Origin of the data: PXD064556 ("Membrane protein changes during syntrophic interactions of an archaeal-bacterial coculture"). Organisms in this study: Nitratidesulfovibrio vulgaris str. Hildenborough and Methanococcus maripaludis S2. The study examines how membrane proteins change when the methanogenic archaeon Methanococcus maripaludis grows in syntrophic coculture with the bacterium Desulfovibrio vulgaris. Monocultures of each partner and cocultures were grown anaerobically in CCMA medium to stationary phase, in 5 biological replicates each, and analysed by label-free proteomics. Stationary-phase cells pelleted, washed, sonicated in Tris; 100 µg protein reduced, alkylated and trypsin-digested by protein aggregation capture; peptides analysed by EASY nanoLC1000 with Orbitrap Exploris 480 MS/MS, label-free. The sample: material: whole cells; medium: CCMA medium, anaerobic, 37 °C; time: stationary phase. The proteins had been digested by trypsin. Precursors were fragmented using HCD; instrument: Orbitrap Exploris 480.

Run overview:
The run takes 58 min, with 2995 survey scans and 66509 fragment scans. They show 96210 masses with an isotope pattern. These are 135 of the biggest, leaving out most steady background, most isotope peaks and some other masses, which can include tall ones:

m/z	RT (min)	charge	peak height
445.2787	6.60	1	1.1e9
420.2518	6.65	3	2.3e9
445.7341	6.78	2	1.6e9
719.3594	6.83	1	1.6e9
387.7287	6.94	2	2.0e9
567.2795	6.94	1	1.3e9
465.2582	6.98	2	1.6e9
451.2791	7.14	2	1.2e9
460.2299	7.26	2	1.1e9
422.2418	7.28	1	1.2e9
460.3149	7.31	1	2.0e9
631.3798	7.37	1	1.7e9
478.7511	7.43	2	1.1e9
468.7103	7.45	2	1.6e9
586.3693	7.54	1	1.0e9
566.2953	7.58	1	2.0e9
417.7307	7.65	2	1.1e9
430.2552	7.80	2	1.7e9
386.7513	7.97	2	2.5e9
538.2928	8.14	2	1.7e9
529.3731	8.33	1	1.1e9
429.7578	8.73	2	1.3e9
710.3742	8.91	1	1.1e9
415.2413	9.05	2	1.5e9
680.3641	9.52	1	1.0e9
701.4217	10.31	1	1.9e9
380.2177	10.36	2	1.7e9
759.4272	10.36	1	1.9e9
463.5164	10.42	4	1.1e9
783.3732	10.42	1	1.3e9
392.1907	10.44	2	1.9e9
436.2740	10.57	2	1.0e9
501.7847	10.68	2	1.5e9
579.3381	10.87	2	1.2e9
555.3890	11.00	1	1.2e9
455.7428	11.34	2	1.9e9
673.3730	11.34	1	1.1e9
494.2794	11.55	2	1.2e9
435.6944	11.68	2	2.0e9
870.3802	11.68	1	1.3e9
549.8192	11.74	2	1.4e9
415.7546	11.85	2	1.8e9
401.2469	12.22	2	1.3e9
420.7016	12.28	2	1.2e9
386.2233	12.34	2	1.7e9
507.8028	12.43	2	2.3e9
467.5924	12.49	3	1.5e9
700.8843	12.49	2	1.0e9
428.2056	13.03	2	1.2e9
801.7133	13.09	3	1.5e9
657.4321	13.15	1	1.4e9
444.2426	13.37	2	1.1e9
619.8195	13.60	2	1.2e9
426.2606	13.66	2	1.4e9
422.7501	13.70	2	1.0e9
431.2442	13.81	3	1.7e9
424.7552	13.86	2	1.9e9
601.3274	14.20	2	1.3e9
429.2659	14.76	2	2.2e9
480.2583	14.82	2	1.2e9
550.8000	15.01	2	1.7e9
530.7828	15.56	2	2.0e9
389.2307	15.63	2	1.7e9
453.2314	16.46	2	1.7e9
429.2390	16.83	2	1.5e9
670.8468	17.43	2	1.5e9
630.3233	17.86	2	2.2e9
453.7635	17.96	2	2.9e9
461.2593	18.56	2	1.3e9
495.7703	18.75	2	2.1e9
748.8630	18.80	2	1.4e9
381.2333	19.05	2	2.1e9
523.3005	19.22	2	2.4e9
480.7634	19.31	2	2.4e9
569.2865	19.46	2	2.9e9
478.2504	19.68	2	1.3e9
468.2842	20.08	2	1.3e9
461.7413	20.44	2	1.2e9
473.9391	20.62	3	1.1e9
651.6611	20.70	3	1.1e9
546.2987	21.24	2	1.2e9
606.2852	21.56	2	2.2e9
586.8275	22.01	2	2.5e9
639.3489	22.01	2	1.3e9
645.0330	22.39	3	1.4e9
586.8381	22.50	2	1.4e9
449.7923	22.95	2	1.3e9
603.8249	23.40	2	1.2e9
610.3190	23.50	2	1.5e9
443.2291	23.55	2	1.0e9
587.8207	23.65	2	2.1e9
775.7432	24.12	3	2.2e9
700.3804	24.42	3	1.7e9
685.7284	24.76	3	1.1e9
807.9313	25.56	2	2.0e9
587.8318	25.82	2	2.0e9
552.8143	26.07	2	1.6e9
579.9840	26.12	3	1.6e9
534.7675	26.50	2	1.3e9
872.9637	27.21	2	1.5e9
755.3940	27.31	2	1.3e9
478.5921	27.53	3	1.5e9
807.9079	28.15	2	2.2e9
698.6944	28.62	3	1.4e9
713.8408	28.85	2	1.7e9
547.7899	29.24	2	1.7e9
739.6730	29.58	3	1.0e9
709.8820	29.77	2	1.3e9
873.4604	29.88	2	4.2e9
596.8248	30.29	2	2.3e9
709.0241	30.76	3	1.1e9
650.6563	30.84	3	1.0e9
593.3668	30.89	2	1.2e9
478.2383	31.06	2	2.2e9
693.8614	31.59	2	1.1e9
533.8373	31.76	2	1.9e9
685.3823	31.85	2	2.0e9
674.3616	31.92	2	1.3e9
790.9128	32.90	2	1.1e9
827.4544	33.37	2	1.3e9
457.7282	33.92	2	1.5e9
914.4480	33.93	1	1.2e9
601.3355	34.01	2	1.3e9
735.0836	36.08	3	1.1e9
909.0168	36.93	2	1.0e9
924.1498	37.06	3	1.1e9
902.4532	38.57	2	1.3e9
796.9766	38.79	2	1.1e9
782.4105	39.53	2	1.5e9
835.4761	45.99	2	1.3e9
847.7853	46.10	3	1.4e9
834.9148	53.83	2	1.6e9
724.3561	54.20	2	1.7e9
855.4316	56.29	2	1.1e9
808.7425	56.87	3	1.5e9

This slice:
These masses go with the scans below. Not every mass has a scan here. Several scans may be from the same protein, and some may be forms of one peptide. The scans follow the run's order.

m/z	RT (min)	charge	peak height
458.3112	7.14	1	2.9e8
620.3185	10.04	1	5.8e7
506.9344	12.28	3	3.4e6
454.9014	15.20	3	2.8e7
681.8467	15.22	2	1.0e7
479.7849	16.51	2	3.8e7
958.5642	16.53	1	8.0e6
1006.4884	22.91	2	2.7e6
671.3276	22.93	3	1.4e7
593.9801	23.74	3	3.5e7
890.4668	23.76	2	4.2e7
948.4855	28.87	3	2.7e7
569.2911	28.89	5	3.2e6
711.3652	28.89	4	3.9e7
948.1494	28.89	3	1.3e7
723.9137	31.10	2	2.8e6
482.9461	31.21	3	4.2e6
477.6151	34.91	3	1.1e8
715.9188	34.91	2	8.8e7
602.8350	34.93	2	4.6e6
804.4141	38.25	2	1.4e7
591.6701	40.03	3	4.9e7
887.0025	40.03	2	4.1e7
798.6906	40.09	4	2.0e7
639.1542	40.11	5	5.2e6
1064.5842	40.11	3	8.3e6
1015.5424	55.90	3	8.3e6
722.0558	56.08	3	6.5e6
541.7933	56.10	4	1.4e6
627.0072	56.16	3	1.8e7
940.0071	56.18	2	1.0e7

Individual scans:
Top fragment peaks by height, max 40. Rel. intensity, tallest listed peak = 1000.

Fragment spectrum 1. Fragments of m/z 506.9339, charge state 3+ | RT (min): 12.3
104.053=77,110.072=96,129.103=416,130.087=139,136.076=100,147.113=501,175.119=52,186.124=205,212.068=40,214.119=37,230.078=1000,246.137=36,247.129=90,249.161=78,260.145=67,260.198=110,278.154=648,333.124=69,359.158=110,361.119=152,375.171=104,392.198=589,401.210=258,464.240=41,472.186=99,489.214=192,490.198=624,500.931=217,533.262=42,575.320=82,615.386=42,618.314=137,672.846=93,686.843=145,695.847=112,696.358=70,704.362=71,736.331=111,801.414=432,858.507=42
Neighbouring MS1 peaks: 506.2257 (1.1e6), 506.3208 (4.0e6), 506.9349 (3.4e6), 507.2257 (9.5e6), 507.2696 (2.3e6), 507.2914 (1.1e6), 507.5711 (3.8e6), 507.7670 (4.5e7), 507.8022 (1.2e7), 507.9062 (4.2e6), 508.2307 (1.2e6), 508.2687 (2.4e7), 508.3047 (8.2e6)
Putative peptide: RSYFRPEEIGHK
ID confidence: more likely than not
Alternatives: none
From: Thiamine-monophosphate kinase (thiL, Q72FQ6, Nitratidesulfovibrio vulgaris), if the peptide is right
Assignments: 147.11 is y(1); 129.10 is y(1)-18; 500.93 is precursor-18^3; 686.84 is b(11)^2; 130.09 is y(1)-17; 618.31 is b(10)^2; 136.08 is immonium Y; 110.07 is immonium H; 672.85 is y(11)-18^2; 533.26 is b(8)^2

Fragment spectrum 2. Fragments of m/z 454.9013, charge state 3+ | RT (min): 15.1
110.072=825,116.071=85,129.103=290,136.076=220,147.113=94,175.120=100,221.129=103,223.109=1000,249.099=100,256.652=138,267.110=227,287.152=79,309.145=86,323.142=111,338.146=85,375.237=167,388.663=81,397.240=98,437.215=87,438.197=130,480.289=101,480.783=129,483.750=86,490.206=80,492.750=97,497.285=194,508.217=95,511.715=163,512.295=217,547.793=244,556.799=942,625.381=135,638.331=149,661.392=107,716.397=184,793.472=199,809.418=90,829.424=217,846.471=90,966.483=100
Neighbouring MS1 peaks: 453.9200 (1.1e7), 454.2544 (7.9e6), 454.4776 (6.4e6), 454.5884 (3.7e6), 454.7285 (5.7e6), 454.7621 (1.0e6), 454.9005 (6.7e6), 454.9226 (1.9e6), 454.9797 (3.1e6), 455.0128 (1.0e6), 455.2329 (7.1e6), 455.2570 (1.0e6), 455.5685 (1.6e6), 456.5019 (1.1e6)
Putative peptide: SYFRPEEIGHK
ID confidence: highly likely
Alternatives: none
From: Thiamine-monophosphate kinase (thiL, Q72FQ6, Nitratidesulfovibrio vulgaris)
Assignments: 223.11 is a(2); 556.80 is y(9)^2; 110.07 is immonium H; 129.10 is y(1)-18; 547.79 is y(9)-18^2; 136.08 is immonium Y; 638.33 is y(10)^2; 147.11 is y(1); 809.42 is y(7); 437.22 is int(EIGH)
Likely also present: HEGPSHMVM[+15.9949]PAIHLSR, charge 4, m/z 454.48; its peaks: 175.12 is y(1); 267.11 is b(2); 375.24 is y(3); 508.22 is b(5); 512.30 is y(4); 625.38 is y(5); 793.47 is y(7)

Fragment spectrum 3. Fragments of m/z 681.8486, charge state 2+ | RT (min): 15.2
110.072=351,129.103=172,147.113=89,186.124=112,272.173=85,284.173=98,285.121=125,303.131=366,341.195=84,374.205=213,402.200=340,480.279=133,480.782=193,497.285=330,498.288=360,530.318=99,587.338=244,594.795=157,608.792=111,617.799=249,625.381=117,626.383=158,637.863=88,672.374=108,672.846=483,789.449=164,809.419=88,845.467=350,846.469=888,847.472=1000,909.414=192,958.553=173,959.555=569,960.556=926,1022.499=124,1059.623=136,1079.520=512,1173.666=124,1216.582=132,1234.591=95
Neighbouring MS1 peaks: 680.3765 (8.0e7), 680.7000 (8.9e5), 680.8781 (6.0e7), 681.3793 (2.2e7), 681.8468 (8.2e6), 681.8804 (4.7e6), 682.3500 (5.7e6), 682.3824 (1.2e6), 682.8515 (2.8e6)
Putative peptide: SYFRPEEIGHK
ID confidence: almost certain
Alternatives: none
From: Thiamine-monophosphate kinase (thiL, Q72FQ6, Nitratidesulfovibrio vulgaris)
Assignments: 1079.52 is b(9); 672.85 is precursor-18^2; 110.07 is immonium H; 909.41 is b(7); 129.10 is y(1)-18; 1216.58 is b(10); 1022.50 is b(8); 608.79 is b(10)^2; 284.17 is y(2); 147.11 is y(1); 809.42 is y(7); 341.20 is y(3)
Likely also present: STNVLGYKPQPR, charge 2, m/z 680.38; its peaks: 272.17 is y(2); 303.13 is b(3); 402.20 is b(4); 497.29 is y(4); 625.38 is y(5); 845.47 is y(7); 958.55 is y(8)

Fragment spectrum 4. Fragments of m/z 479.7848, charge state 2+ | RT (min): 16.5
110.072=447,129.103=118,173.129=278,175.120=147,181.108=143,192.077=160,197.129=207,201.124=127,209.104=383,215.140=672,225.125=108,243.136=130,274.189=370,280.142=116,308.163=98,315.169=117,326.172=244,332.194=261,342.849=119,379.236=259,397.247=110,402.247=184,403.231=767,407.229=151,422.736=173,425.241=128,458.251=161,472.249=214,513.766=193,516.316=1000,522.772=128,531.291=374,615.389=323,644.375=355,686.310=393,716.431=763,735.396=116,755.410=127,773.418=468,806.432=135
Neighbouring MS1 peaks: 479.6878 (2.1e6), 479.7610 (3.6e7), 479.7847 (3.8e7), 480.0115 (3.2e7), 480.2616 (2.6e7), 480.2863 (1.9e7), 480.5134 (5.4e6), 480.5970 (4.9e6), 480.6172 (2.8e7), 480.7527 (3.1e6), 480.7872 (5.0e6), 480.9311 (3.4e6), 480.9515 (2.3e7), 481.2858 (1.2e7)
Putative peptide: ELTVIAGQK
ID confidence: almost certain
Alternatives: none
From: Large ribosomal subunit protein uL5 (rplE, Q72CG8, Nitratidesulfovibrio vulgaris)
Assignments: 516.32 is y(5); 403.23 is y(4); 716.43 is y(7); 215.14 is a(2); 615.39 is y(6); 173.13 is int(TV-28); 332.19 is y(3); 326.17 is b(3)-18; 243.14 is b(2); 425.24 is b(4)-18; 201.12 is int(TV); 129.10 is y(1)-18; 315.17 is y(3)-17; 225.13 is b(2)-18
Likely also present: AHAIDRAAHTVEIENLR, charge 4, m/z 479.76; its peaks: 175.12 is y(1); 209.10 is b(2); 280.14 is b(3); 402.25 is y(3); 531.29 is y(4); 644.38 is y(5); 735.40 is b(7); 773.42 is y(6); 806.43 is b(8)

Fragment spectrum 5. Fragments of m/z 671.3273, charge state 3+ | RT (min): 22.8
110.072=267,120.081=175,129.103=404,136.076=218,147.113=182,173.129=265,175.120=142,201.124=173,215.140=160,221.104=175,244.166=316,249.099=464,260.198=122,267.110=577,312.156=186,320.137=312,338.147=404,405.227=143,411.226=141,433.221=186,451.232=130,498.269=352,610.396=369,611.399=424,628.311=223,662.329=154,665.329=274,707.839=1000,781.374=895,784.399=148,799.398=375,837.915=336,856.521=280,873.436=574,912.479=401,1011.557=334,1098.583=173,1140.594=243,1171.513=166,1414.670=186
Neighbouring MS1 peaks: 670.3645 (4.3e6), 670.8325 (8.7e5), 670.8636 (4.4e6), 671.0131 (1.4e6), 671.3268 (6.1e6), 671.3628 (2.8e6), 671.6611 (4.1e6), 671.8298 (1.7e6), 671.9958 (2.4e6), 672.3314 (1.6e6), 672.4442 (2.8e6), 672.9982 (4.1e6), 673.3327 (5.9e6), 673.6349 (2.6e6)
Putative peptide: EHAIFPEMEADRVENPK
ID confidence: highly likely
Alternatives: none
From: Large ribosomal subunit protein uL5 (rplE, Q72CG8, Nitratidesulfovibrio vulgaris)
Assignments: 707.84 is y(12)^2; 781.37 is y(13)^2; 267.11 is b(2); 873.44 is y(15)^2; 249.10 is b(2)-18; 129.10 is y(1)-18; 338.15 is b(3); 837.92 is y(14)^2; 244.17 is y(2); 320.14 is b(3)-18; 665.33 is precursor-18^3; 110.07 is immonium H; 628.31 is y(16)^3; 1414.67 is y(12); 433.22 is b(4)-18; 147.11 is y(1); 120.08 is immonium F; 451.23 is b(4)

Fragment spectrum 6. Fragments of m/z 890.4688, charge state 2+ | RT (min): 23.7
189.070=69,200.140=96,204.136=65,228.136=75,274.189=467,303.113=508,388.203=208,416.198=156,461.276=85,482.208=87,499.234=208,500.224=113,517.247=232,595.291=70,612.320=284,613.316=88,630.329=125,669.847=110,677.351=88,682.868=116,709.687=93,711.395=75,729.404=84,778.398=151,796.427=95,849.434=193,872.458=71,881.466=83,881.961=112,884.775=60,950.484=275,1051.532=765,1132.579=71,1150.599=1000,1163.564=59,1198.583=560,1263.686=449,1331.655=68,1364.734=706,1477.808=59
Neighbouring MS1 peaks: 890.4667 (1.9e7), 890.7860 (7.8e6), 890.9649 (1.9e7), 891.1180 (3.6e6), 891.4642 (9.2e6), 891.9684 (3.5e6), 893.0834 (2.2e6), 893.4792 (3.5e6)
Putative peptide: GMNITIVTTATTDKEGK
ID confidence: almost certain
Alternatives: none
From: Large ribosomal subunit protein uL5 (rplE, Q72CG8, Nitratidesulfovibrio vulgaris)
Assignments: 1150.60 is y(11); 1051.53 is y(10); 1364.73 is y(13); 303.11 is b(3); 1263.69 is y(12); 612.32 is b(6)-18; 950.48 is y(9); 517.25 is b(5); 388.20 is a(4); 499.23 is b(5)-18; 849.43 is y(8); 416.20 is b(4); 778.40 is y(7); 630.33 is b(6); 682.87 is y(13)^2; 500.22 is b(5)-17; 881.96 is precursor-18^2 M+1; 200.14 is int(NI-28); 796.43 is y(15)^2; 677.35 is y(6); 461.28 is y(4); 729.40 is b(7); 881.47 is precursor-18^2; 228.14 is int(NI); 711.40 is b(7)-18; 1132.58 is y(11)-18; 189.07 is b(2); 204.14 is y(2); 1477.81 is y(14)

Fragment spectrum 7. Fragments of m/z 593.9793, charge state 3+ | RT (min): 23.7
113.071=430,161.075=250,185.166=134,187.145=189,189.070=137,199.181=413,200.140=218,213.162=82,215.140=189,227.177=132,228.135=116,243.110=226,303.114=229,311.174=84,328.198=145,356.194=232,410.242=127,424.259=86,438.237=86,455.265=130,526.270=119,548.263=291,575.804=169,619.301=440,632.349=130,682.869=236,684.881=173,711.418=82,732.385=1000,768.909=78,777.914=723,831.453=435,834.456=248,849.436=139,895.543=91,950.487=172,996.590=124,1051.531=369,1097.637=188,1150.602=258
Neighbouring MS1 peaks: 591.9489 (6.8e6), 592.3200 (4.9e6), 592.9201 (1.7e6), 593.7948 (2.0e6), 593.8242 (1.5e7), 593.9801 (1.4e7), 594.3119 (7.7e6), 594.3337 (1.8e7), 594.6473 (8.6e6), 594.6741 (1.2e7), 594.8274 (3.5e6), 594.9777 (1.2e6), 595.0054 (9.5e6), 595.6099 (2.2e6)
Same neutral mass as scan 6, at another charge and at about the same time. Shared peaks include scan 6's b(2), b(3), y(8), y(9), y(10), y(11) and y(13)^2.
Putative peptide: GMNITIVTTATTDKEGK
ID confidence: almost certain
Alternatives: none
From: Large ribosomal subunit protein uL5 (rplE, Q72CG8, Nitratidesulfovibrio vulgaris)
Assignments: 1051.53 is y(10); 1150.60 is y(11); 161.08 is a(2); 682.87 is y(13)^2; 303.11 is b(3); 950.49 is y(9); 575.80 is y(11)^2; 849.44 is y(8); 189.07 is b(2); 632.35 is y(12)^2; 526.27 is y(10)^2
Likely also present: GANLVIAGGMGAR, charge 2, m/z 593.82; its peaks: 243.11 is b(3); 356.19 is b(4); 455.27 is b(5); 548.26 is y(6); 619.30 is y(7); 732.39 is y(8); 831.45 is y(9)

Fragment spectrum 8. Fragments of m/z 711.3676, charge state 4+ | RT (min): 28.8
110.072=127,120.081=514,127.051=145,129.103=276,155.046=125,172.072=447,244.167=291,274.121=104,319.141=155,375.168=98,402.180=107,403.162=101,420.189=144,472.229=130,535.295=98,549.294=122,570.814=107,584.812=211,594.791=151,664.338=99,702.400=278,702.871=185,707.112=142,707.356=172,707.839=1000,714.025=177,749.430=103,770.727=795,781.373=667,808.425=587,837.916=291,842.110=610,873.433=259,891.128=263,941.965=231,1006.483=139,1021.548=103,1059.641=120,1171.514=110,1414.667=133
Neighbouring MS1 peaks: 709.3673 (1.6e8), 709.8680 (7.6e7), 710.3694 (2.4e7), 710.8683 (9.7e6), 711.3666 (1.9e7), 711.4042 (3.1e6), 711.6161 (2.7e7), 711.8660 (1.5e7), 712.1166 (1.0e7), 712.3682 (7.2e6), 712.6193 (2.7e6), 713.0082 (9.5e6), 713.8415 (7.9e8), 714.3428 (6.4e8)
Against scan 5, this peptide measures about 830.48 Da heavier. The peaks in common include that scan's y(2), y(12), y(12)^2, y(13)^2, y(14)^2 and y(15)^2.
Putative peptide: GNFTLGIKEHAIFPEMEADRVENPK
ID confidence: almost certain
Alternatives: none
From: Large ribosomal subunit protein uL5 (rplE, Q72CG8, Nitratidesulfovibrio vulgaris)
Assignments: 707.84 is y(12)^2; 770.73 is y(20)^3; 781.37 is y(13)^2; 842.11 is y(22)^3; 808.43 is y(21)^3; 120.08 is immonium F; 172.07 is b(2); 837.92 is y(14)^2; 244.17 is y(2); 129.10 is y(1)-18; 891.13 is y(23)^3; 873.43 is y(15)^2; 941.97 is y(16)^2; 584.81 is b(11)^2; 714.03 is y(18)^3; 319.14 is b(3); 594.79 is y(10)^2; 420.19 is b(4); 707.11 is precursor-17^4; 1006.48 is y(17)^2; 1414.67 is y(12); 472.23 is y(12)^3; 110.07 is immonium H; 155.05 is b(2)-17; 549.29 is b(10)^2; 402.18 is b(4)-18; 403.16 is b(4)-17

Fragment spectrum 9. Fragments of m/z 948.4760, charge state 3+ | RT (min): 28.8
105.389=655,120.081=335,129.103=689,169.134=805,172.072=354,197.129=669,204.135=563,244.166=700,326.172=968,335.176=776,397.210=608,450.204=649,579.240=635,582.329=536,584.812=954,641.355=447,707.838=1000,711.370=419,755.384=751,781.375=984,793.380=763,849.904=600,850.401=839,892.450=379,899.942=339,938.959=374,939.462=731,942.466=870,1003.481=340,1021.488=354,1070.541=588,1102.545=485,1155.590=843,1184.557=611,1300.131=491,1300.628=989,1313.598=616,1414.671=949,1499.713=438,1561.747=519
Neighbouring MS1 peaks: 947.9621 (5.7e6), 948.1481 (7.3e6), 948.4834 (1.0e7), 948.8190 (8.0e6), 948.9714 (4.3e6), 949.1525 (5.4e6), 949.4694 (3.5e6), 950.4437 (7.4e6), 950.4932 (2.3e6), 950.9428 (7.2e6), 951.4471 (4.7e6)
Putative peptide: GNFTLGIKEHAIFPEMEADRVENPK picked at isotope +1
ID confidence: highly likely
Alternatives: none
From: Large ribosomal subunit protein uL5 (rplE, Q72CG8, Nitratidesulfovibrio vulgaris)
Assignments: 707.84 is y(12)^2; 1300.63 is b(23)^2 M+1; 781.38 is y(13)^2; 584.81 is b(11)^2; 1414.67 is y(12); 942.47 is precursor-17^3; 1155.59 is y(20)^2; 244.17 is y(2); 129.10 is y(1)-18; 1070.54 is y(18)^2; 1561.75 is y(13); 1300.13 is b(23)^2; 641.36 is b(12)^2; 172.07 is b(2); 120.08 is immonium F

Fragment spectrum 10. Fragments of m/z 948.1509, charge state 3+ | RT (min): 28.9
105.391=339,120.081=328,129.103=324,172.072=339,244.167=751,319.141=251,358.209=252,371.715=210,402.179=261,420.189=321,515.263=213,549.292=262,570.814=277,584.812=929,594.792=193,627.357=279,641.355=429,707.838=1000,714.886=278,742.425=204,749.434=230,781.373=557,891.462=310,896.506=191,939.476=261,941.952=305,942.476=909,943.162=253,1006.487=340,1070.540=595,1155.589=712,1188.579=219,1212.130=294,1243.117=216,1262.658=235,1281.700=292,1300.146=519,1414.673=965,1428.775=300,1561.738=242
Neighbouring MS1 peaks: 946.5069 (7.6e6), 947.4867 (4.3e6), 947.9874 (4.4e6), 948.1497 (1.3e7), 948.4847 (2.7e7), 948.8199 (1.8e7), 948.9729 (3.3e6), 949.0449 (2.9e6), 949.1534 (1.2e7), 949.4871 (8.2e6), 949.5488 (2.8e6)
The same neutral mass as scan 8, in a different charge state and at about the same time. The peaks in common include scan 8's b(11)^2, y(2), y(10)^2, y(12), y(12)^2, y(13)^2, y(16)^2 and y(17)^2.
Putative peptide: GNFTLGIKEHAIFPEMEADRVENPK
ID confidence: almost certain
Alternatives: none
From: Large ribosomal subunit protein uL5 (rplE, Q72CG8, Nitratidesulfovibrio vulgaris)
Assignments: 707.84 is y(12)^2; 1414.67 is y(12); 584.81 is b(11)^2; 942.48 is precursor-17^3; 244.17 is y(2); 1155.59 is y(20)^2; 1070.54 is y(18)^2; 781.37 is y(13)^2; 1300.15 is b(23)^2; 641.36 is b(12)^2; 1006.49 is y(17)^2; 172.07 is b(2); 120.08 is immonium F; 129.10 is y(1)-18; 420.19 is b(4); 941.95 is y(16)^2; 1428.78 is b(13); 1212.13 is y(21)^2; 1281.70 is b(12); 714.89 is b(13)^2; 549.29 is b(10)^2; 402.18 is b(4)-18; 358.21 is y(3); 319.14 is b(3); 1561.74 is y(13); 1262.66 is y(22)^2; 1188.58 is y(10); 1243.12 is b(22)^2; 515.26 is b(5)-18; 371.72 is y(6)^2; 742.43 is y(6); 594.79 is y(10)^2

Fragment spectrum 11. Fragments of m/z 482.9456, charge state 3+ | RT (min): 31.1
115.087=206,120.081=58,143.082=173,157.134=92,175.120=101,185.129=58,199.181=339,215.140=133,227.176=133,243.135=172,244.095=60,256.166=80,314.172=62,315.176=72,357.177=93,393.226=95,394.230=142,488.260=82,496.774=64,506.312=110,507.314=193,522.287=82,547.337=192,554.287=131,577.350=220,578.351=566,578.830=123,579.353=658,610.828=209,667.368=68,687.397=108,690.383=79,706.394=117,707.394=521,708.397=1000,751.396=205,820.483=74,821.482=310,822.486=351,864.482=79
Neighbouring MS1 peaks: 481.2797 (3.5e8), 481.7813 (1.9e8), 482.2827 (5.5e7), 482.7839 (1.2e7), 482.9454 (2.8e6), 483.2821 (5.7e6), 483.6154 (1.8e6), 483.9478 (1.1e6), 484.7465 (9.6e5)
Putative peptide: LLLDQLGM[+15.9949]PFRK
ID confidence: almost certain
Alternatives: none
From: Large ribosomal subunit protein uL5 (rplE, Q72CG8, Nitratidesulfovibrio vulgaris)
Assignments: 199.18 is a(2); 610.83 is y(10)^2; 751.40 is y(6); 547.34 is y(4); 227.18 is b(2); 554.29 is y(9)^2; 578.83 is y(10)-64^2; 687.40 is y(6)-64; 357.18 is int(LDQ); 488.26 is y(8)-17^2; 522.29 is y(9)-64^2; 864.48 is y(7); 667.37 is y(11)^2; 496.77 is y(8)^2; 120.08 is immonium F

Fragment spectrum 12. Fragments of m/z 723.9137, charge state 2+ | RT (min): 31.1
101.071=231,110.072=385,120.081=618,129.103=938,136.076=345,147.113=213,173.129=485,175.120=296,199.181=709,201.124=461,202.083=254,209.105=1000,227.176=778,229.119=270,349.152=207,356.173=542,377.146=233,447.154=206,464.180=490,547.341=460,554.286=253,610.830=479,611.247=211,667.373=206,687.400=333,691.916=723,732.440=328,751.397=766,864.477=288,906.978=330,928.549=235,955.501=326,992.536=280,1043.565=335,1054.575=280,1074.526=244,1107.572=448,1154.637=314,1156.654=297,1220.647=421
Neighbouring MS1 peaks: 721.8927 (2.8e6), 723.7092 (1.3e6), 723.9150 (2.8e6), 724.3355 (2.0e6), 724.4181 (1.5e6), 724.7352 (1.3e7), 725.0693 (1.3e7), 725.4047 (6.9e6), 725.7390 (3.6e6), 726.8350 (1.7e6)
Same neutral mass as scan 11, at another charge and at about the same time. Shared peaks include scan 11's b(2), y(4), y(6), y(7), y(9)^2, y(10)^2 and y(11)^2.
Putative peptide: LLLDQLGM[+15.9949]PFRK
ID confidence: almost certain
Alternatives: none
From: Large ribosomal subunit protein uL5 (rplE, Q72CG8, Nitratidesulfovibrio vulgaris)
Assignments: 129.10 is y(1)-18; 227.18 is b(2); 751.40 is y(6); 691.92 is precursor-64^2; 199.18 is a(2); 120.08 is immonium F; 610.83 is y(10)^2; 547.34 is y(4); 1107.57 is y(9); 1220.65 is y(10); 1043.57 is y(9)-64; 687.40 is y(6)-64; 1156.65 is y(10)-64; 864.48 is y(7); 992.54 is y(8); 554.29 is y(9)^2; 101.07 is immonium Q; 147.11 is y(1); 667.37 is y(11)^2

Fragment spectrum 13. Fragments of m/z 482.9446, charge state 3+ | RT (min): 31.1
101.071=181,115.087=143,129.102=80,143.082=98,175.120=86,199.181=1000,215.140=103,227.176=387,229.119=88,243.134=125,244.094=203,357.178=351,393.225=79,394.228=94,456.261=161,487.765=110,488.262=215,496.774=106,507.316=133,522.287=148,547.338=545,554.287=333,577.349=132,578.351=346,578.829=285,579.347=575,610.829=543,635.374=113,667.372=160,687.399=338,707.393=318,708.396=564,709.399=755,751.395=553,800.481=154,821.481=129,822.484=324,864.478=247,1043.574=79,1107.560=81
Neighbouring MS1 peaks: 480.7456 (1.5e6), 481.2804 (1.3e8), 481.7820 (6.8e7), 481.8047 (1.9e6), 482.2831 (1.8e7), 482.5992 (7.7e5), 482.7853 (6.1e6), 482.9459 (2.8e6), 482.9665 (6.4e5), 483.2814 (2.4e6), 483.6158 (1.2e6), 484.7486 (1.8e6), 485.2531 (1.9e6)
Same neutral mass as scan 12, at another charge and at about the same time. The peaks in common include that scan's b(2), y(4), y(6), y(7), y(9), y(9)^2, y(10)^2 and y(11)^2.
Putative peptide: LLLDQLGM[+15.9949]PFRK
ID confidence: almost certain
Alternatives: none
From: Large ribosomal subunit protein uL5 (rplE, Q72CG8, Nitratidesulfovibrio vulgaris)
Assignments: 199.18 is a(2); 751.40 is y(6); 547.34 is y(4); 610.83 is y(10)^2; 227.18 is b(2); 357.18 is int(LDQ); 687.40 is y(6)-64; 554.29 is y(9)^2; 578.83 is y(10)-64^2; 864.48 is y(7); 488.26 is y(8)-17^2; 101.07 is immonium Q; 667.37 is y(11)^2; 800.48 is y(7)-64; 522.29 is y(9)-64^2; 635.37 is y(11)-64^2; 496.77 is y(8)^2; 1107.56 is y(9); 129.10 is y(1)-18; 1043.57 is y(9)-64

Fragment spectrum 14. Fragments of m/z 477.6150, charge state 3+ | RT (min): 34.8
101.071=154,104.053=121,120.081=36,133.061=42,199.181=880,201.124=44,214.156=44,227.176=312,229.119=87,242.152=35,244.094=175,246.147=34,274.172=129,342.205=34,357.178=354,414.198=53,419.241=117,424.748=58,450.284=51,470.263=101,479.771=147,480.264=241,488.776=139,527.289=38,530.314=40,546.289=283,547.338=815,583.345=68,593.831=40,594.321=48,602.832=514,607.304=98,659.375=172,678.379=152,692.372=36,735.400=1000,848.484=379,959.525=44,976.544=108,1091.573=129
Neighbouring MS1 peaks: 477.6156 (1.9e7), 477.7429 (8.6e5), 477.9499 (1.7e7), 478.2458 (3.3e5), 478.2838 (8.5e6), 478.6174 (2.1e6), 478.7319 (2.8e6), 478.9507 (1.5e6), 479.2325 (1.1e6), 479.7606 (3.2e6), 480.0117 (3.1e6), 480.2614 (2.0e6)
Against scan 13, the neutral mass is about 15.99 Da lighter. Shared peaks include that scan's b(2) and y(4). Shifted by that mass, divided by the ion's charge: scan 13's y(6) to 735.40, y(7) to 848.48, y(8)^2 to 488.78, y(9) to 1091.57, y(9)^2 to 546.29.
Putative peptide: LLLDQLGMPFRK
ID confidence: almost certain
Alternatives: none
From: Large ribosomal subunit protein uL5 (rplE, Q72CG8, Nitratidesulfovibrio vulgaris)
Assignments: 735.40 is y(6); 199.18 is a(2); 547.34 is y(4); 602.83 is y(10)^2; 848.48 is y(7); 357.18 is int(LDQ); 227.18 is b(2); 546.29 is y(9)^2; 480.26 is y(8)-17^2; 244.09 is int(DQ); 659.38 is y(11)^2; 101.07 is immonium Q; 678.38 is y(5); 488.78 is y(8)^2; 1091.57 is y(9); 274.17 is y(4)^2; 104.05 is immonium M; 976.54 is y(8); 470.26 is int(LLDQ); 229.12 is int(LD); 583.35 is b(5); 424.75 is y(7)^2; 414.20 is int(DQLG); 450.28 is y(3); 594.32 is y(10)-17^2; 959.53 is y(8)-17; 214.16 is int(QL-28); 201.12 is int(LD-28); 593.83 is y(10)-18^2; 530.31 is y(4)-17; 120.08 is immonium F; 242.15 is int(QL); 342.21 is int(LLD)

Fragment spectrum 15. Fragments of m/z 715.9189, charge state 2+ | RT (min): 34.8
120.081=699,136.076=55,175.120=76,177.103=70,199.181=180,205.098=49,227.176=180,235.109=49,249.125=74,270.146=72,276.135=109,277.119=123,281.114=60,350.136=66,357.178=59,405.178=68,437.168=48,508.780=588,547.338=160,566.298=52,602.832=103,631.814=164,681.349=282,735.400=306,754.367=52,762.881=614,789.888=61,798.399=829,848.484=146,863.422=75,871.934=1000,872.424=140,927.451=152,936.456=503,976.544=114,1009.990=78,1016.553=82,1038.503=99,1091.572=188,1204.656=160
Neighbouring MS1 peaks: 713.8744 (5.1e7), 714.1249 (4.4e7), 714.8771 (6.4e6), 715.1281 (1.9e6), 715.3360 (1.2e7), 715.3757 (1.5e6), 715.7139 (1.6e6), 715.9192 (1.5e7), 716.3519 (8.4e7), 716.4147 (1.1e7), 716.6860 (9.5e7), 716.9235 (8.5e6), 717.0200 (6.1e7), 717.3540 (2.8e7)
Same neutral mass as scan 14, at another charge and at about the same time. The peaks in common include that scan's b(2), y(4), y(6), y(7), y(8), y(9) and y(10)^2.
Putative peptide: LLLDQLGMPFRK
ID confidence: almost certain
Alternatives: none
From: Large ribosomal subunit protein uL5 (rplE, Q72CG8, Nitratidesulfovibrio vulgaris)
Assignments: 120.08 is immonium F; 735.40 is y(6); 1091.57 is y(9); 227.18 is b(2); 199.18 is a(2); 1204.66 is y(10); 547.34 is y(4); 848.48 is y(7); 976.54 is y(8); 602.83 is y(10)^2; 357.18 is int(LDQ)

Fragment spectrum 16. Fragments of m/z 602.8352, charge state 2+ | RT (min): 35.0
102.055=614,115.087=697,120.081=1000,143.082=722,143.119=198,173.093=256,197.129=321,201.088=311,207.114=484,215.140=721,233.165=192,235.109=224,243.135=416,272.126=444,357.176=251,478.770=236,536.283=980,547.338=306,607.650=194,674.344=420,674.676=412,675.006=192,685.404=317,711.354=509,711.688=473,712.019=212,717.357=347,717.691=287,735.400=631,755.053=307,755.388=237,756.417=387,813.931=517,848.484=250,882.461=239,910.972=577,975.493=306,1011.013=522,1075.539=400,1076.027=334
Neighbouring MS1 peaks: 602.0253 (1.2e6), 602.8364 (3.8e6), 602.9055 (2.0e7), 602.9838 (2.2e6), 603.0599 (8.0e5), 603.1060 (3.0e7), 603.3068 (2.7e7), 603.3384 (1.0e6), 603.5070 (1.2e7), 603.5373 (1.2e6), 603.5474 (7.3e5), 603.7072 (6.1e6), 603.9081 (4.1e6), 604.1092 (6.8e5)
Relative to scan 14, the neutral mass is about 226.17 Da lighter. The two peak together, so the shorter may have broken off the longer in the ion source. Recurring here: scan 14's y(4), y(6) and y(7). Shifted by that mass: that scan's b(5) to 357.18 (b(3) here).
Putative peptide: LDQLGMPFRK
ID confidence: about even
Alternatives: none
From: Large ribosomal subunit protein uL5 (rplE, Q72CG8, Nitratidesulfovibrio vulgaris), if the peptide is right
Assignments: 120.08 is immonium F; 735.40 is y(6); 547.34 is y(4); 357.18 is b(3); 848.48 is y(7); 755.39 is b(7)

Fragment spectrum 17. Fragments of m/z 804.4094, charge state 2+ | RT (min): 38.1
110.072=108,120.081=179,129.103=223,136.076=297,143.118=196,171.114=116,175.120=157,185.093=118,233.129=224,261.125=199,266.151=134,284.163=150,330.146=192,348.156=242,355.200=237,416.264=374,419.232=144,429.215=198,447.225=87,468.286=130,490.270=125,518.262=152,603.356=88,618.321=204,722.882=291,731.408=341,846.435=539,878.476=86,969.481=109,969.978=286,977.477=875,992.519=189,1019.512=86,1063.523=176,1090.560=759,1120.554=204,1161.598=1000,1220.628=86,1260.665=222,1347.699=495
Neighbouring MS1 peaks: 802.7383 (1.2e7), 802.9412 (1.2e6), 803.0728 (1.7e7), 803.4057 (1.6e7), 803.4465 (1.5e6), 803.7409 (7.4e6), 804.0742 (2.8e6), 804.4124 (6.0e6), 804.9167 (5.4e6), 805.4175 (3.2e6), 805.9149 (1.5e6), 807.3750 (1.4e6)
Putative peptide: YPSVALMDLSDGLAR
ID confidence: almost certain
Alternatives: none
From: Thiamine-monophosphate kinase (thiL, Q72FQ6, Nitratidesulfovibrio vulgaris)
Assignments: 1161.60 is y(11); 977.48 is y(9); 1090.56 is y(10); 846.44 is y(8); 1347.70 is y(13); 416.26 is y(4); 731.41 is y(7); 136.08 is immonium Y; 722.88 is y(14)^2; 348.16 is b(3); 355.20 is int(PSVA); 233.13 is a(2); 1260.67 is y(12); 618.32 is y(6); 261.13 is b(2); 429.22 is b(4)-18; 143.12 is int(VA-28); 330.15 is b(3)-18; 175.12 is y(1); 518.26 is b(5); 284.16 is int(PSV); 419.23 is a(4); 266.15 is int(PSV-18); 468.29 is int(PSVAL); 490.27 is a(5); 185.09 is int(PS); 171.11 is int(VA); 447.23 is b(4)

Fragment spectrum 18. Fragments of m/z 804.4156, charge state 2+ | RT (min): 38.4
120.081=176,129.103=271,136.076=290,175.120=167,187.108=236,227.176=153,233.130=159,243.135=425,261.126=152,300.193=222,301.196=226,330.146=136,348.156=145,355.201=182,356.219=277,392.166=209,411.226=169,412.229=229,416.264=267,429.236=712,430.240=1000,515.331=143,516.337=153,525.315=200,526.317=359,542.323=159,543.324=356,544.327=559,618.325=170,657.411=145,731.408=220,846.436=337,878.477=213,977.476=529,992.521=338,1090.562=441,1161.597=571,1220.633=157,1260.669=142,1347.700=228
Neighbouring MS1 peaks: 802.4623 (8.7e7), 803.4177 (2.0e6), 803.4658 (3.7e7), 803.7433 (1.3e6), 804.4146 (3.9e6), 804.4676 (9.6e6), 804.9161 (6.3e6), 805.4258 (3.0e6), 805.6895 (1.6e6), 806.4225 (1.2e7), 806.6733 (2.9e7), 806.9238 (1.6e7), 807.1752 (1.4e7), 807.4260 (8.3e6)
The same precursor as scan 17 and at about the same time. The peaks in common include that scan's y(6), y(7), y(8), y(9), y(10), y(11), y(12) and y(13).
Putative peptide: YPSVALMDLSDGLAR
ID confidence: almost certain
Alternatives: none
From: Thiamine-monophosphate kinase (thiL, Q72FQ6, Nitratidesulfovibrio vulgaris)
Assignments: 1161.60 is y(11); 977.48 is y(9); 1090.56 is y(10); 846.44 is y(8); 136.08 is immonium Y; 416.26 is y(4); 1347.70 is y(13); 731.41 is y(7); 355.20 is int(PSVA); 618.33 is y(6); 175.12 is y(1); 233.13 is a(2); 261.13 is b(2); 348.16 is b(3); 1260.67 is y(12); 330.15 is b(3)-18

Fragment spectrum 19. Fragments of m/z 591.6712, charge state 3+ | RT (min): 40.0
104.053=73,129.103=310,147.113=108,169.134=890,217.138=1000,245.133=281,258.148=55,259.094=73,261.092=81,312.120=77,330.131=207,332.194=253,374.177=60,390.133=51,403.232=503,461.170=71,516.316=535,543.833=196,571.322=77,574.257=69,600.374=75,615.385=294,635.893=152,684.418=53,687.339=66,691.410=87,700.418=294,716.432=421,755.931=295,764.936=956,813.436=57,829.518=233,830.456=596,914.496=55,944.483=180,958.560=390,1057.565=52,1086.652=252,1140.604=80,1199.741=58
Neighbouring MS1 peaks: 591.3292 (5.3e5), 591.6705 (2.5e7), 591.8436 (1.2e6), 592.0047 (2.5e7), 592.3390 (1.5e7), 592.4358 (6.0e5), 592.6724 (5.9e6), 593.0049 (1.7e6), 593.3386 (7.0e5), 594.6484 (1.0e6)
Compared with scan 4, this peptide measures about 814.44 Da heavier. Shared peaks include scan 4's y(3), y(4), y(5), y(6) and y(7). Moved by the same mass: that scan's b(2) to 1057.57 (b(9) here).
Putative peptide: LMEEALKELTVIAGQK
ID confidence: almost certain
Alternatives: none
From: Large ribosomal subunit protein uL5 (rplE, Q72CG8, Nitratidesulfovibrio vulgaris)
Assignments: 217.14 is a(2); 764.94 is y(14)^2; 830.46 is y(15)^2; 516.32 is y(5); 403.23 is y(4); 716.43 is y(7); 958.56 is y(9); 129.10 is y(1)-18; 755.93 is y(14)-18^2; 615.39 is y(6); 700.42 is y(13)^2; 245.13 is b(2); 332.19 is y(3); 1086.65 is y(10); 829.52 is y(8); 330.13 is int(EEA); 543.83 is y(10)^2; 944.48 is b(8); 635.89 is y(12)^2; 147.11 is y(1); 691.41 is y(13)-18^2; 261.09 is int(ME); 1140.60 is b(10)-18; 312.12 is int(EEA-18); 600.37 is y(11)^2; 259.09 is int(EE); 104.05 is immonium M; 461.17 is int(MEEA); 574.26 is b(5); 687.34 is b(6); 374.18 is b(3); 1199.74 is y(11); 258.15 is y(2)-17; 1057.57 is b(9); 390.13 is int(MEE)

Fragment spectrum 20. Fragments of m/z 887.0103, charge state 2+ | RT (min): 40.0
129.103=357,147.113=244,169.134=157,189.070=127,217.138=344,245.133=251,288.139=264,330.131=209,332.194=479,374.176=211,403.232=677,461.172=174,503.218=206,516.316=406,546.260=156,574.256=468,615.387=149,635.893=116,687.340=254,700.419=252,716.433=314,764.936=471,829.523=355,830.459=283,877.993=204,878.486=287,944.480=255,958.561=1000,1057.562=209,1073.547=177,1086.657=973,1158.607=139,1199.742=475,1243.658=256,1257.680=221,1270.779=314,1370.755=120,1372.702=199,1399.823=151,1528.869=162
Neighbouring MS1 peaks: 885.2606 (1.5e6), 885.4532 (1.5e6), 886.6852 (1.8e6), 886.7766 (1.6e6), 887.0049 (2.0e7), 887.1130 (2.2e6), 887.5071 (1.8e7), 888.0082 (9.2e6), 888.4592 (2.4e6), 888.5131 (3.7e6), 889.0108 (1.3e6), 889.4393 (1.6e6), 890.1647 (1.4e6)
The same neutral mass as scan 19, at another charge and at about the same time. The peaks in common include that scan's y(8), y(9), y(10), y(11), y(12)^2, y(13)^2, y(14)^2 and y(15)^2.
Putative peptide: LMEEALKELTVIAGQK
ID confidence: highly likely
Alternatives: none
From: Large ribosomal subunit protein uL5 (rplE, Q72CG8, Nitratidesulfovibrio vulgaris)
Assignments: 958.56 is y(9); 1086.66 is y(10); 403.23 is y(4); 332.19 is y(3); 1199.74 is y(11); 764.94 is y(14)^2; 574.26 is b(5); 516.32 is y(5); 129.10 is y(1)-18; 829.52 is y(8); 217.14 is a(2); 1270.78 is y(12); 716.43 is y(7); 878.49 is precursor-17^2; 830.46 is y(15)^2; 944.48 is b(8); 687.34 is b(6); 700.42 is y(13)^2; 245.13 is b(2); 147.11 is y(1); 1257.68 is b(11); 374.18 is b(3); 1057.56 is b(9); 330.13 is int(EEA); 503.22 is b(4); 877.99 is precursor-18^2; 461.17 is int(MEEA); 1528.87 is y(14); 546.26 is a(5); 1399.82 is y(13); 615.39 is y(6); 1158.61 is b(10); 1370.76 is b(12); 635.89 is y(12)^2
Likely also present: GMVIEGIQEAEALGDIK, charge 2, m/z 886.96; its peaks: 189.07 is b(2); 288.14 is b(3); 1073.55 is y(10); 1243.66 is y(12); 1372.70 is y(13)

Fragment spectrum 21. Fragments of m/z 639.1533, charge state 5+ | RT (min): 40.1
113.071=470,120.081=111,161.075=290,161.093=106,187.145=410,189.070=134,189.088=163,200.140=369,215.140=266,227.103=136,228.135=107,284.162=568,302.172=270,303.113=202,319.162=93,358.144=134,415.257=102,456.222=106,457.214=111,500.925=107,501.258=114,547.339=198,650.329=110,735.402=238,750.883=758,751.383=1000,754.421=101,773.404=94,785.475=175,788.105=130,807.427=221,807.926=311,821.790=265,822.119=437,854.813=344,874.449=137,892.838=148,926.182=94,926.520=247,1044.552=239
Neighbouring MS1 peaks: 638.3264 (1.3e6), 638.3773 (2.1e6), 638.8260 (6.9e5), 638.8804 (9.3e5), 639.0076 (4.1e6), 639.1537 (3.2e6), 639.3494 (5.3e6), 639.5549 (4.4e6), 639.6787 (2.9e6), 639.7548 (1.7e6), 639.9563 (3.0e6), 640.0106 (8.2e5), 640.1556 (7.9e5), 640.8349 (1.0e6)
Putative peptide: GMNITIVTTATTDKEGKLLLDQLGMPFRK
ID confidence: highly likely
Alternatives: none
From: Large ribosomal subunit protein uL5 (rplE, Q72CG8, Nitratidesulfovibrio vulgaris)
Assignments: 284.16 is int(VTT-18); 822.12 is y(22)^3 M+1; 854.81 is y(23)^3; 161.08 is a(2); 302.17 is int(VTT); 821.79 is y(22)^3; 926.52 is y(25)^3 M+1; 735.40 is y(6); 303.11 is b(3); 547.34 is y(4); 189.07 is b(2); 788.11 is y(21)^3; 120.08 is immonium F; 415.26 is int(TIVT); 754.42 is y(20)^3; 926.18 is y(25)^3

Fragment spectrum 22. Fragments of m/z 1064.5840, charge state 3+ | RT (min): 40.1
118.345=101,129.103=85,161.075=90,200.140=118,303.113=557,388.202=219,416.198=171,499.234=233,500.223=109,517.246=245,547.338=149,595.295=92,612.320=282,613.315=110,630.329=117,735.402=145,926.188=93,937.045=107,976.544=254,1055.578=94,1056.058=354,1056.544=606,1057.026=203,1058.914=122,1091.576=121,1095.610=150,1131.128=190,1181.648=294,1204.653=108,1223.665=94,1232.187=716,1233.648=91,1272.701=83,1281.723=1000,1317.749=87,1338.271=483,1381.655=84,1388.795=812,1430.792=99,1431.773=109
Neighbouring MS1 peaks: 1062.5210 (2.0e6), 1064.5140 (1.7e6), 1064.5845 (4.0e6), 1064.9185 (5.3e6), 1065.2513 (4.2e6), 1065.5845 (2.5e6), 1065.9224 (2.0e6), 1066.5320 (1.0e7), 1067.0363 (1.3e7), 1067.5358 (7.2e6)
Same neutral mass as scan 21, at another charge and at about the same time. Shared peaks include scan 21's b(3), y(4) and y(6).
Putative peptide: GMNITIVTTATTDKEGKLLLDQLGMPFRK
ID confidence: almost certain
Alternatives: none
From: Large ribosomal subunit protein uL5 (rplE, Q72CG8, Nitratidesulfovibrio vulgaris)
Assignments: 1281.72 is y(23)^2; 1388.80 is y(25)^2; 1232.19 is y(22)^2; 303.11 is b(3); 1181.65 is y(21)^2; 612.32 is b(6)-18; 976.54 is y(8); 517.25 is b(5); 499.23 is b(5)-18; 388.20 is a(4); 1131.13 is y(20)^2; 416.20 is b(4); 1095.61 is y(19)^2; 547.34 is y(4); 735.40 is y(6); 1058.91 is precursor-17^3; 1091.58 is y(9); 630.33 is b(6); 500.22 is b(5)-17; 1204.65 is y(10); 937.05 is y(16)^2; 1223.67 is y(22)-17^2; 161.08 is a(2); 1317.75 is y(11); 129.10 is y(1)-18; 1272.70 is y(23)-18^2

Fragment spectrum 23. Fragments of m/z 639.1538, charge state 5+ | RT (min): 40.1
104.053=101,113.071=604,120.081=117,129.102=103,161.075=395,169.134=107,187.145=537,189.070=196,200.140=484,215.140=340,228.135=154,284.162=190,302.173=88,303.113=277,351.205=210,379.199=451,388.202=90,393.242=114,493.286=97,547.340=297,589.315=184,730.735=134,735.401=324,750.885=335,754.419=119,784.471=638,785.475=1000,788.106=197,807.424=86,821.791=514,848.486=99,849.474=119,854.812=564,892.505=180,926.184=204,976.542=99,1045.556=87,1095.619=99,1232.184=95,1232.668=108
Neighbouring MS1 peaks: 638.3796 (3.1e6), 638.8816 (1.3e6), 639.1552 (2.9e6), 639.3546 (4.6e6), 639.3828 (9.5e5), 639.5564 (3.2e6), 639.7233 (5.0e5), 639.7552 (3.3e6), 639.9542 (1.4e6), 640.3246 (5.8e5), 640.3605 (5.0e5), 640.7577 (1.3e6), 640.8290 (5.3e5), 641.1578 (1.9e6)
Same neutral mass as scan 22, at another charge and at about the same time. Recurring here: scan 22's b(3), y(4), y(6), y(8), y(19)^2 and y(22)^2.
Putative peptide: GMNITIVTTATTDKEGKLLLDQLGMPFRK
ID confidence: almost certain
Alternatives: none
From: Large ribosomal subunit protein uL5 (rplE, Q72CG8, Nitratidesulfovibrio vulgaris)
Assignments: 854.81 is y(23)^3; 187.15 is int(IT-28); 821.79 is y(22)^3; 200.14 is int(NI-28); 161.08 is a(2); 215.14 is int(IT); 735.40 is y(6); 547.34 is y(4); 303.11 is b(3); 926.18 is y(25)^3; 788.11 is y(21)^3; 189.07 is b(2); 284.16 is int(VTT-18); 892.51 is y(24)^3; 228.14 is int(NI); 730.74 is y(19)^3; 754.42 is y(20)^3; 120.08 is immonium F; 129.10 is y(1)-18; 104.05 is immonium M; 848.49 is y(7); 976.54 is y(8); 1095.62 is y(19)^2; 1232.18 is y(22)^2; 302.17 is int(VTT); 1045.56 is y(28)^3

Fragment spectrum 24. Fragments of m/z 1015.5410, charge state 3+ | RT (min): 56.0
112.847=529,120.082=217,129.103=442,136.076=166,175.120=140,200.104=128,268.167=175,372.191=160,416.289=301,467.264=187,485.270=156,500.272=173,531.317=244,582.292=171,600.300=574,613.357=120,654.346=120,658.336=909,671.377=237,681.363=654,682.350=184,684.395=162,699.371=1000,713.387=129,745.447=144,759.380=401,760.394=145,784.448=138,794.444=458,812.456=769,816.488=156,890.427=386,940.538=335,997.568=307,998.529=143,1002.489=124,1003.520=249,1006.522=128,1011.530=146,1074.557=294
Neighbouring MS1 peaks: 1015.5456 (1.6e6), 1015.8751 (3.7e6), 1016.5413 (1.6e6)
Putative peptide: ALAVNVSDVAAMGGVPLGFSLALMTPPGMTR picked at isotope +1
ID confidence: about even
Alternatives: none
From: Thiamine-monophosphate kinase (thiL, Q72FQ6, Nitratidesulfovibrio vulgaris), if the peptide is right
Assignments: 658.34 is y(6); 759.38 is y(7); 890.43 is y(8); 1074.56 is y(10); 1003.52 is y(9); 120.08 is immonium F; 268.17 is int(PLG); 1011.53 is b(11); 175.12 is y(1)

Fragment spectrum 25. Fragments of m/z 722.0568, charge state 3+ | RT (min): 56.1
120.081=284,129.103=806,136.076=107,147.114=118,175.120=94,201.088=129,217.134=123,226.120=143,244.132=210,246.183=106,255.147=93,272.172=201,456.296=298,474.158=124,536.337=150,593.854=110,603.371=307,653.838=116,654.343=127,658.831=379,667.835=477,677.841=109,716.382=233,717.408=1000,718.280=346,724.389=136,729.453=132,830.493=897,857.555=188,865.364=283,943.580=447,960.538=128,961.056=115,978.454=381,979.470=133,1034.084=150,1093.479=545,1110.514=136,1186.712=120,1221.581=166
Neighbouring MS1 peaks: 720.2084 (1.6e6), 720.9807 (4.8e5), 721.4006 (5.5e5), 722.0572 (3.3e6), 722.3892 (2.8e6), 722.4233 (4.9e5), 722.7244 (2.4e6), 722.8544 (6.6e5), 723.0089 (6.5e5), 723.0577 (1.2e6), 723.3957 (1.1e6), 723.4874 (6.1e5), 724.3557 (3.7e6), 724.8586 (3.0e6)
Putative peptide: ERMWDFLDKLINFALPR
ID confidence: almost certain
Alternatives: none
From: Large ribosomal subunit protein uL5 (rplE, Q72CG8, Nitratidesulfovibrio vulgaris)
Assignments: 717.41 is y(6); 830.49 is y(7); 1093.48 is b(8); 667.84 is b(10)^2; 943.58 is y(8); 978.45 is b(7); 658.83 is b(10)-18^2; 603.37 is y(5); 456.30 is y(4); 120.08 is immonium F; 865.36 is b(6); 716.38 is precursor-17^3; 244.13 is int(DK); 272.17 is y(2); 1221.58 is b(9); 536.34 is y(9)^2; 1186.71 is y(10); 593.85 is y(10)^2; 175.12 is y(1); 255.15 is y(2)-17

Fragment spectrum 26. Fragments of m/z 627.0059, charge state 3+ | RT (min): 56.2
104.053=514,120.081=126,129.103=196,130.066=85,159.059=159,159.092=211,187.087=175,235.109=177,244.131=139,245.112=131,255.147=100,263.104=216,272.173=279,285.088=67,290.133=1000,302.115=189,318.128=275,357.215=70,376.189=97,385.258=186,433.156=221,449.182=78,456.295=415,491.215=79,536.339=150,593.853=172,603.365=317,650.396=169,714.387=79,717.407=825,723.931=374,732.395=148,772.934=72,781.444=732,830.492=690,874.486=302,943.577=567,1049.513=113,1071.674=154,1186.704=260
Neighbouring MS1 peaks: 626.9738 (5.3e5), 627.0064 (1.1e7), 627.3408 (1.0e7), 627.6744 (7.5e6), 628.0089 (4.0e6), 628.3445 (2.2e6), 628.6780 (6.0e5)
Compared with scan 25, this peptide measures about 285.15 Da lighter. The peaks in common include scan 25's y(4), y(5), y(6), y(7), y(8), y(9)^2, y(10) and y(10)^2.
Putative peptide: MWDFLDKLINFALPR
ID confidence: almost certain
Alternatives: none
From: Large ribosomal subunit protein uL5 (rplE, Q72CG8, Nitratidesulfovibrio vulgaris)
Assignments: 290.13 is a(2); 717.41 is y(6); 781.44 is y(13)^2; 830.49 is y(7); 943.58 is y(8); 104.05 is immonium M; 456.30 is y(4); 723.93 is y(12)^2; 603.37 is y(5); 874.49 is y(14)^2; 272.17 is y(2); 318.13 is b(2); 1186.70 is y(10); 433.16 is b(3); 263.10 is int(DF); 159.09 is immonium W; 302.12 is int(WD); 385.26 is y(3); 235.11 is int(DF-28); 593.85 is y(10)^2; 650.40 is y(11)^2; 1071.67 is y(9); 536.34 is y(9)^2; 244.13 is int(DK); 120.08 is immonium F; 1049.51 is b(8); 255.15 is y(2)-17; 376.19 is int(DFL); 491.22 is int(DFLD); 449.18 is int(WDF); 772.93 is y(13)-17^2; 357.22 is int(LDK)

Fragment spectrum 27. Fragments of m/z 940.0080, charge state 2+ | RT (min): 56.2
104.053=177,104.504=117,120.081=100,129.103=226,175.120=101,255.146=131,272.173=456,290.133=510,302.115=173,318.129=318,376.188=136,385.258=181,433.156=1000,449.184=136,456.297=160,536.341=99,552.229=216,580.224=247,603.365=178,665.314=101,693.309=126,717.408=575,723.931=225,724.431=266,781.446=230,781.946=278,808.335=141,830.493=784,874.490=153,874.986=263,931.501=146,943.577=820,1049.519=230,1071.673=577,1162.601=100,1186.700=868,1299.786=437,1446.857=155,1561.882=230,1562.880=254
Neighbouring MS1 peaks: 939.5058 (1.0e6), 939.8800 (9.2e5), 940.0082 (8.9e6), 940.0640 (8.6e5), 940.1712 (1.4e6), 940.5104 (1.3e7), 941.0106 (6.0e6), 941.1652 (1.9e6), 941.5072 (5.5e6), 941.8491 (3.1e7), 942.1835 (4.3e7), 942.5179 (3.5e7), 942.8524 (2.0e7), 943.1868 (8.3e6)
Same neutral mass as scan 26, at another charge and at about the same time. Shared peaks include scan 26's y(7), y(8), y(9), y(9)^2, y(10), y(12)^2, y(13)^2 and y(14)^2.
Putative peptide: MWDFLDKLINFALPR
ID confidence: almost certain
Alternatives: none
From: Large ribosomal subunit protein uL5 (rplE, Q72CG8, Nitratidesulfovibrio vulgaris)
Assignments: 433.16 is b(3); 1186.70 is y(10); 943.58 is y(8); 830.49 is y(7); 1071.67 is y(9); 717.41 is y(6); 290.13 is a(2); 272.17 is y(2); 1299.79 is y(11); 318.13 is b(2); 781.95 is y(13)^2 M+1; 724.43 is y(12)^2 M+1; 874.99 is y(14)^2 M+1; 1562.88 is y(13) M+1; 580.22 is b(4); 1049.52 is b(8); 1561.88 is y(13); 781.45 is y(13)^2; 723.93 is y(12)^2; 552.23 is a(4); 385.26 is y(3); 603.37 is y(5); 104.05 is immonium M; 302.12 is int(WD); 456.30 is y(4); 1446.86 is y(12); 874.49 is y(14)^2; 931.50 is precursor-17^2; 808.34 is b(6); 376.19 is int(DFL); 449.18 is int(WDF); 255.15 is y(2)-17; 693.31 is b(5); 665.31 is a(5); 175.12 is y(1); 120.08 is immonium F; 1162.60 is b(9); 536.34 is y(9)^2

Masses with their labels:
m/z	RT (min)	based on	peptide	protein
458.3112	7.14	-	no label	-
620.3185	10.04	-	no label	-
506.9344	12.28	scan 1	RSYFRPEEIGHK (uncertain)	thiL, if the peptide is right
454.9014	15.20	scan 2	SYFRPEEIGHK	thiL
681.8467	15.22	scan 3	SYFRPEEIGHK	thiL
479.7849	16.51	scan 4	ELTVIAGQK	rplE
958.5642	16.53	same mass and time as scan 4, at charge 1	ELTVIAGQK	rplE
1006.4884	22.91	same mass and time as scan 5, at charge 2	EHAIFPEMEADRVENPK	rplE
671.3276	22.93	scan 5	EHAIFPEMEADRVENPK	rplE
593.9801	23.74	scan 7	GMNITIVTTATTDKEGK	rplE
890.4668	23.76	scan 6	GMNITIVTTATTDKEGK	rplE
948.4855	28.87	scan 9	GNFTLGIKEHAIFPEMEADRVENPK picked at isotope +1	rplE
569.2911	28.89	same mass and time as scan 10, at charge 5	GNFTLGIKEHAIFPEMEADRVENPK	rplE
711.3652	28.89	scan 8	GNFTLGIKEHAIFPEMEADRVENPK	rplE
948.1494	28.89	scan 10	GNFTLGIKEHAIFPEMEADRVENPK	rplE
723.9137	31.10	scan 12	LLLDQLGM[+15.9949]PFRK	rplE
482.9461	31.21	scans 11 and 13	LLLDQLGM[+15.9949]PFRK	rplE
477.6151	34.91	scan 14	LLLDQLGMPFRK	rplE
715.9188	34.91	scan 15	LLLDQLGMPFRK	rplE
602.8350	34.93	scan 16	LDQLGMPFRK (uncertain)	rplE, if the peptide is right
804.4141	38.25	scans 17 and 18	YPSVALMDLSDGLAR	thiL
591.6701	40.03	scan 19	LMEEALKELTVIAGQK	rplE
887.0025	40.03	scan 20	LMEEALKELTVIAGQK	rplE
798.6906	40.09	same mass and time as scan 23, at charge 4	GMNITIVTTATTDKEGKLLLDQLGMPFRK	rplE
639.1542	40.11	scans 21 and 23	GMNITIVTTATTDKEGKLLLDQLGMPFRK	rplE
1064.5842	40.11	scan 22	GMNITIVTTATTDKEGKLLLDQLGMPFRK	rplE
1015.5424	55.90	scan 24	ALAVNVSDVAAMGGVPLGFSLALMTPPGMTR picked at isotope +1 (uncertain)	thiL, if the peptide is right
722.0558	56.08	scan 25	ERMWDFLDKLINFALPR	rplE
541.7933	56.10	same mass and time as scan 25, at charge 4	ERMWDFLDKLINFALPR	rplE
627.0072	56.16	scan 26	MWDFLDKLINFALPR	rplE
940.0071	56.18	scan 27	MWDFLDKLINFALPR	rplE

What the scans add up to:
- Scans 2, 3, 17 and 18: 2 peptides of Thiamine-monophosphate kinase (thiL, Q72FQ6, Nitratidesulfovibrio vulgaris). These scans cover residues 58-68 and 209-223 of its 323 residues. Scans 1 and 24 may belong here too.
- Scans 4, 5, 6, 7, 8, 9, 10, 11, 12, 13, 14, 15, 19, 20, 21, 22, 23, 25, 26 and 27: 9 peptides of Large ribosomal subunit protein uL5 (rplE, Q72CG8, Nitratidesulfovibrio vulgaris). These scans cover residues 49-64, 94-110 and 126-179 of its 179 residues. Scan 16 may belong here too.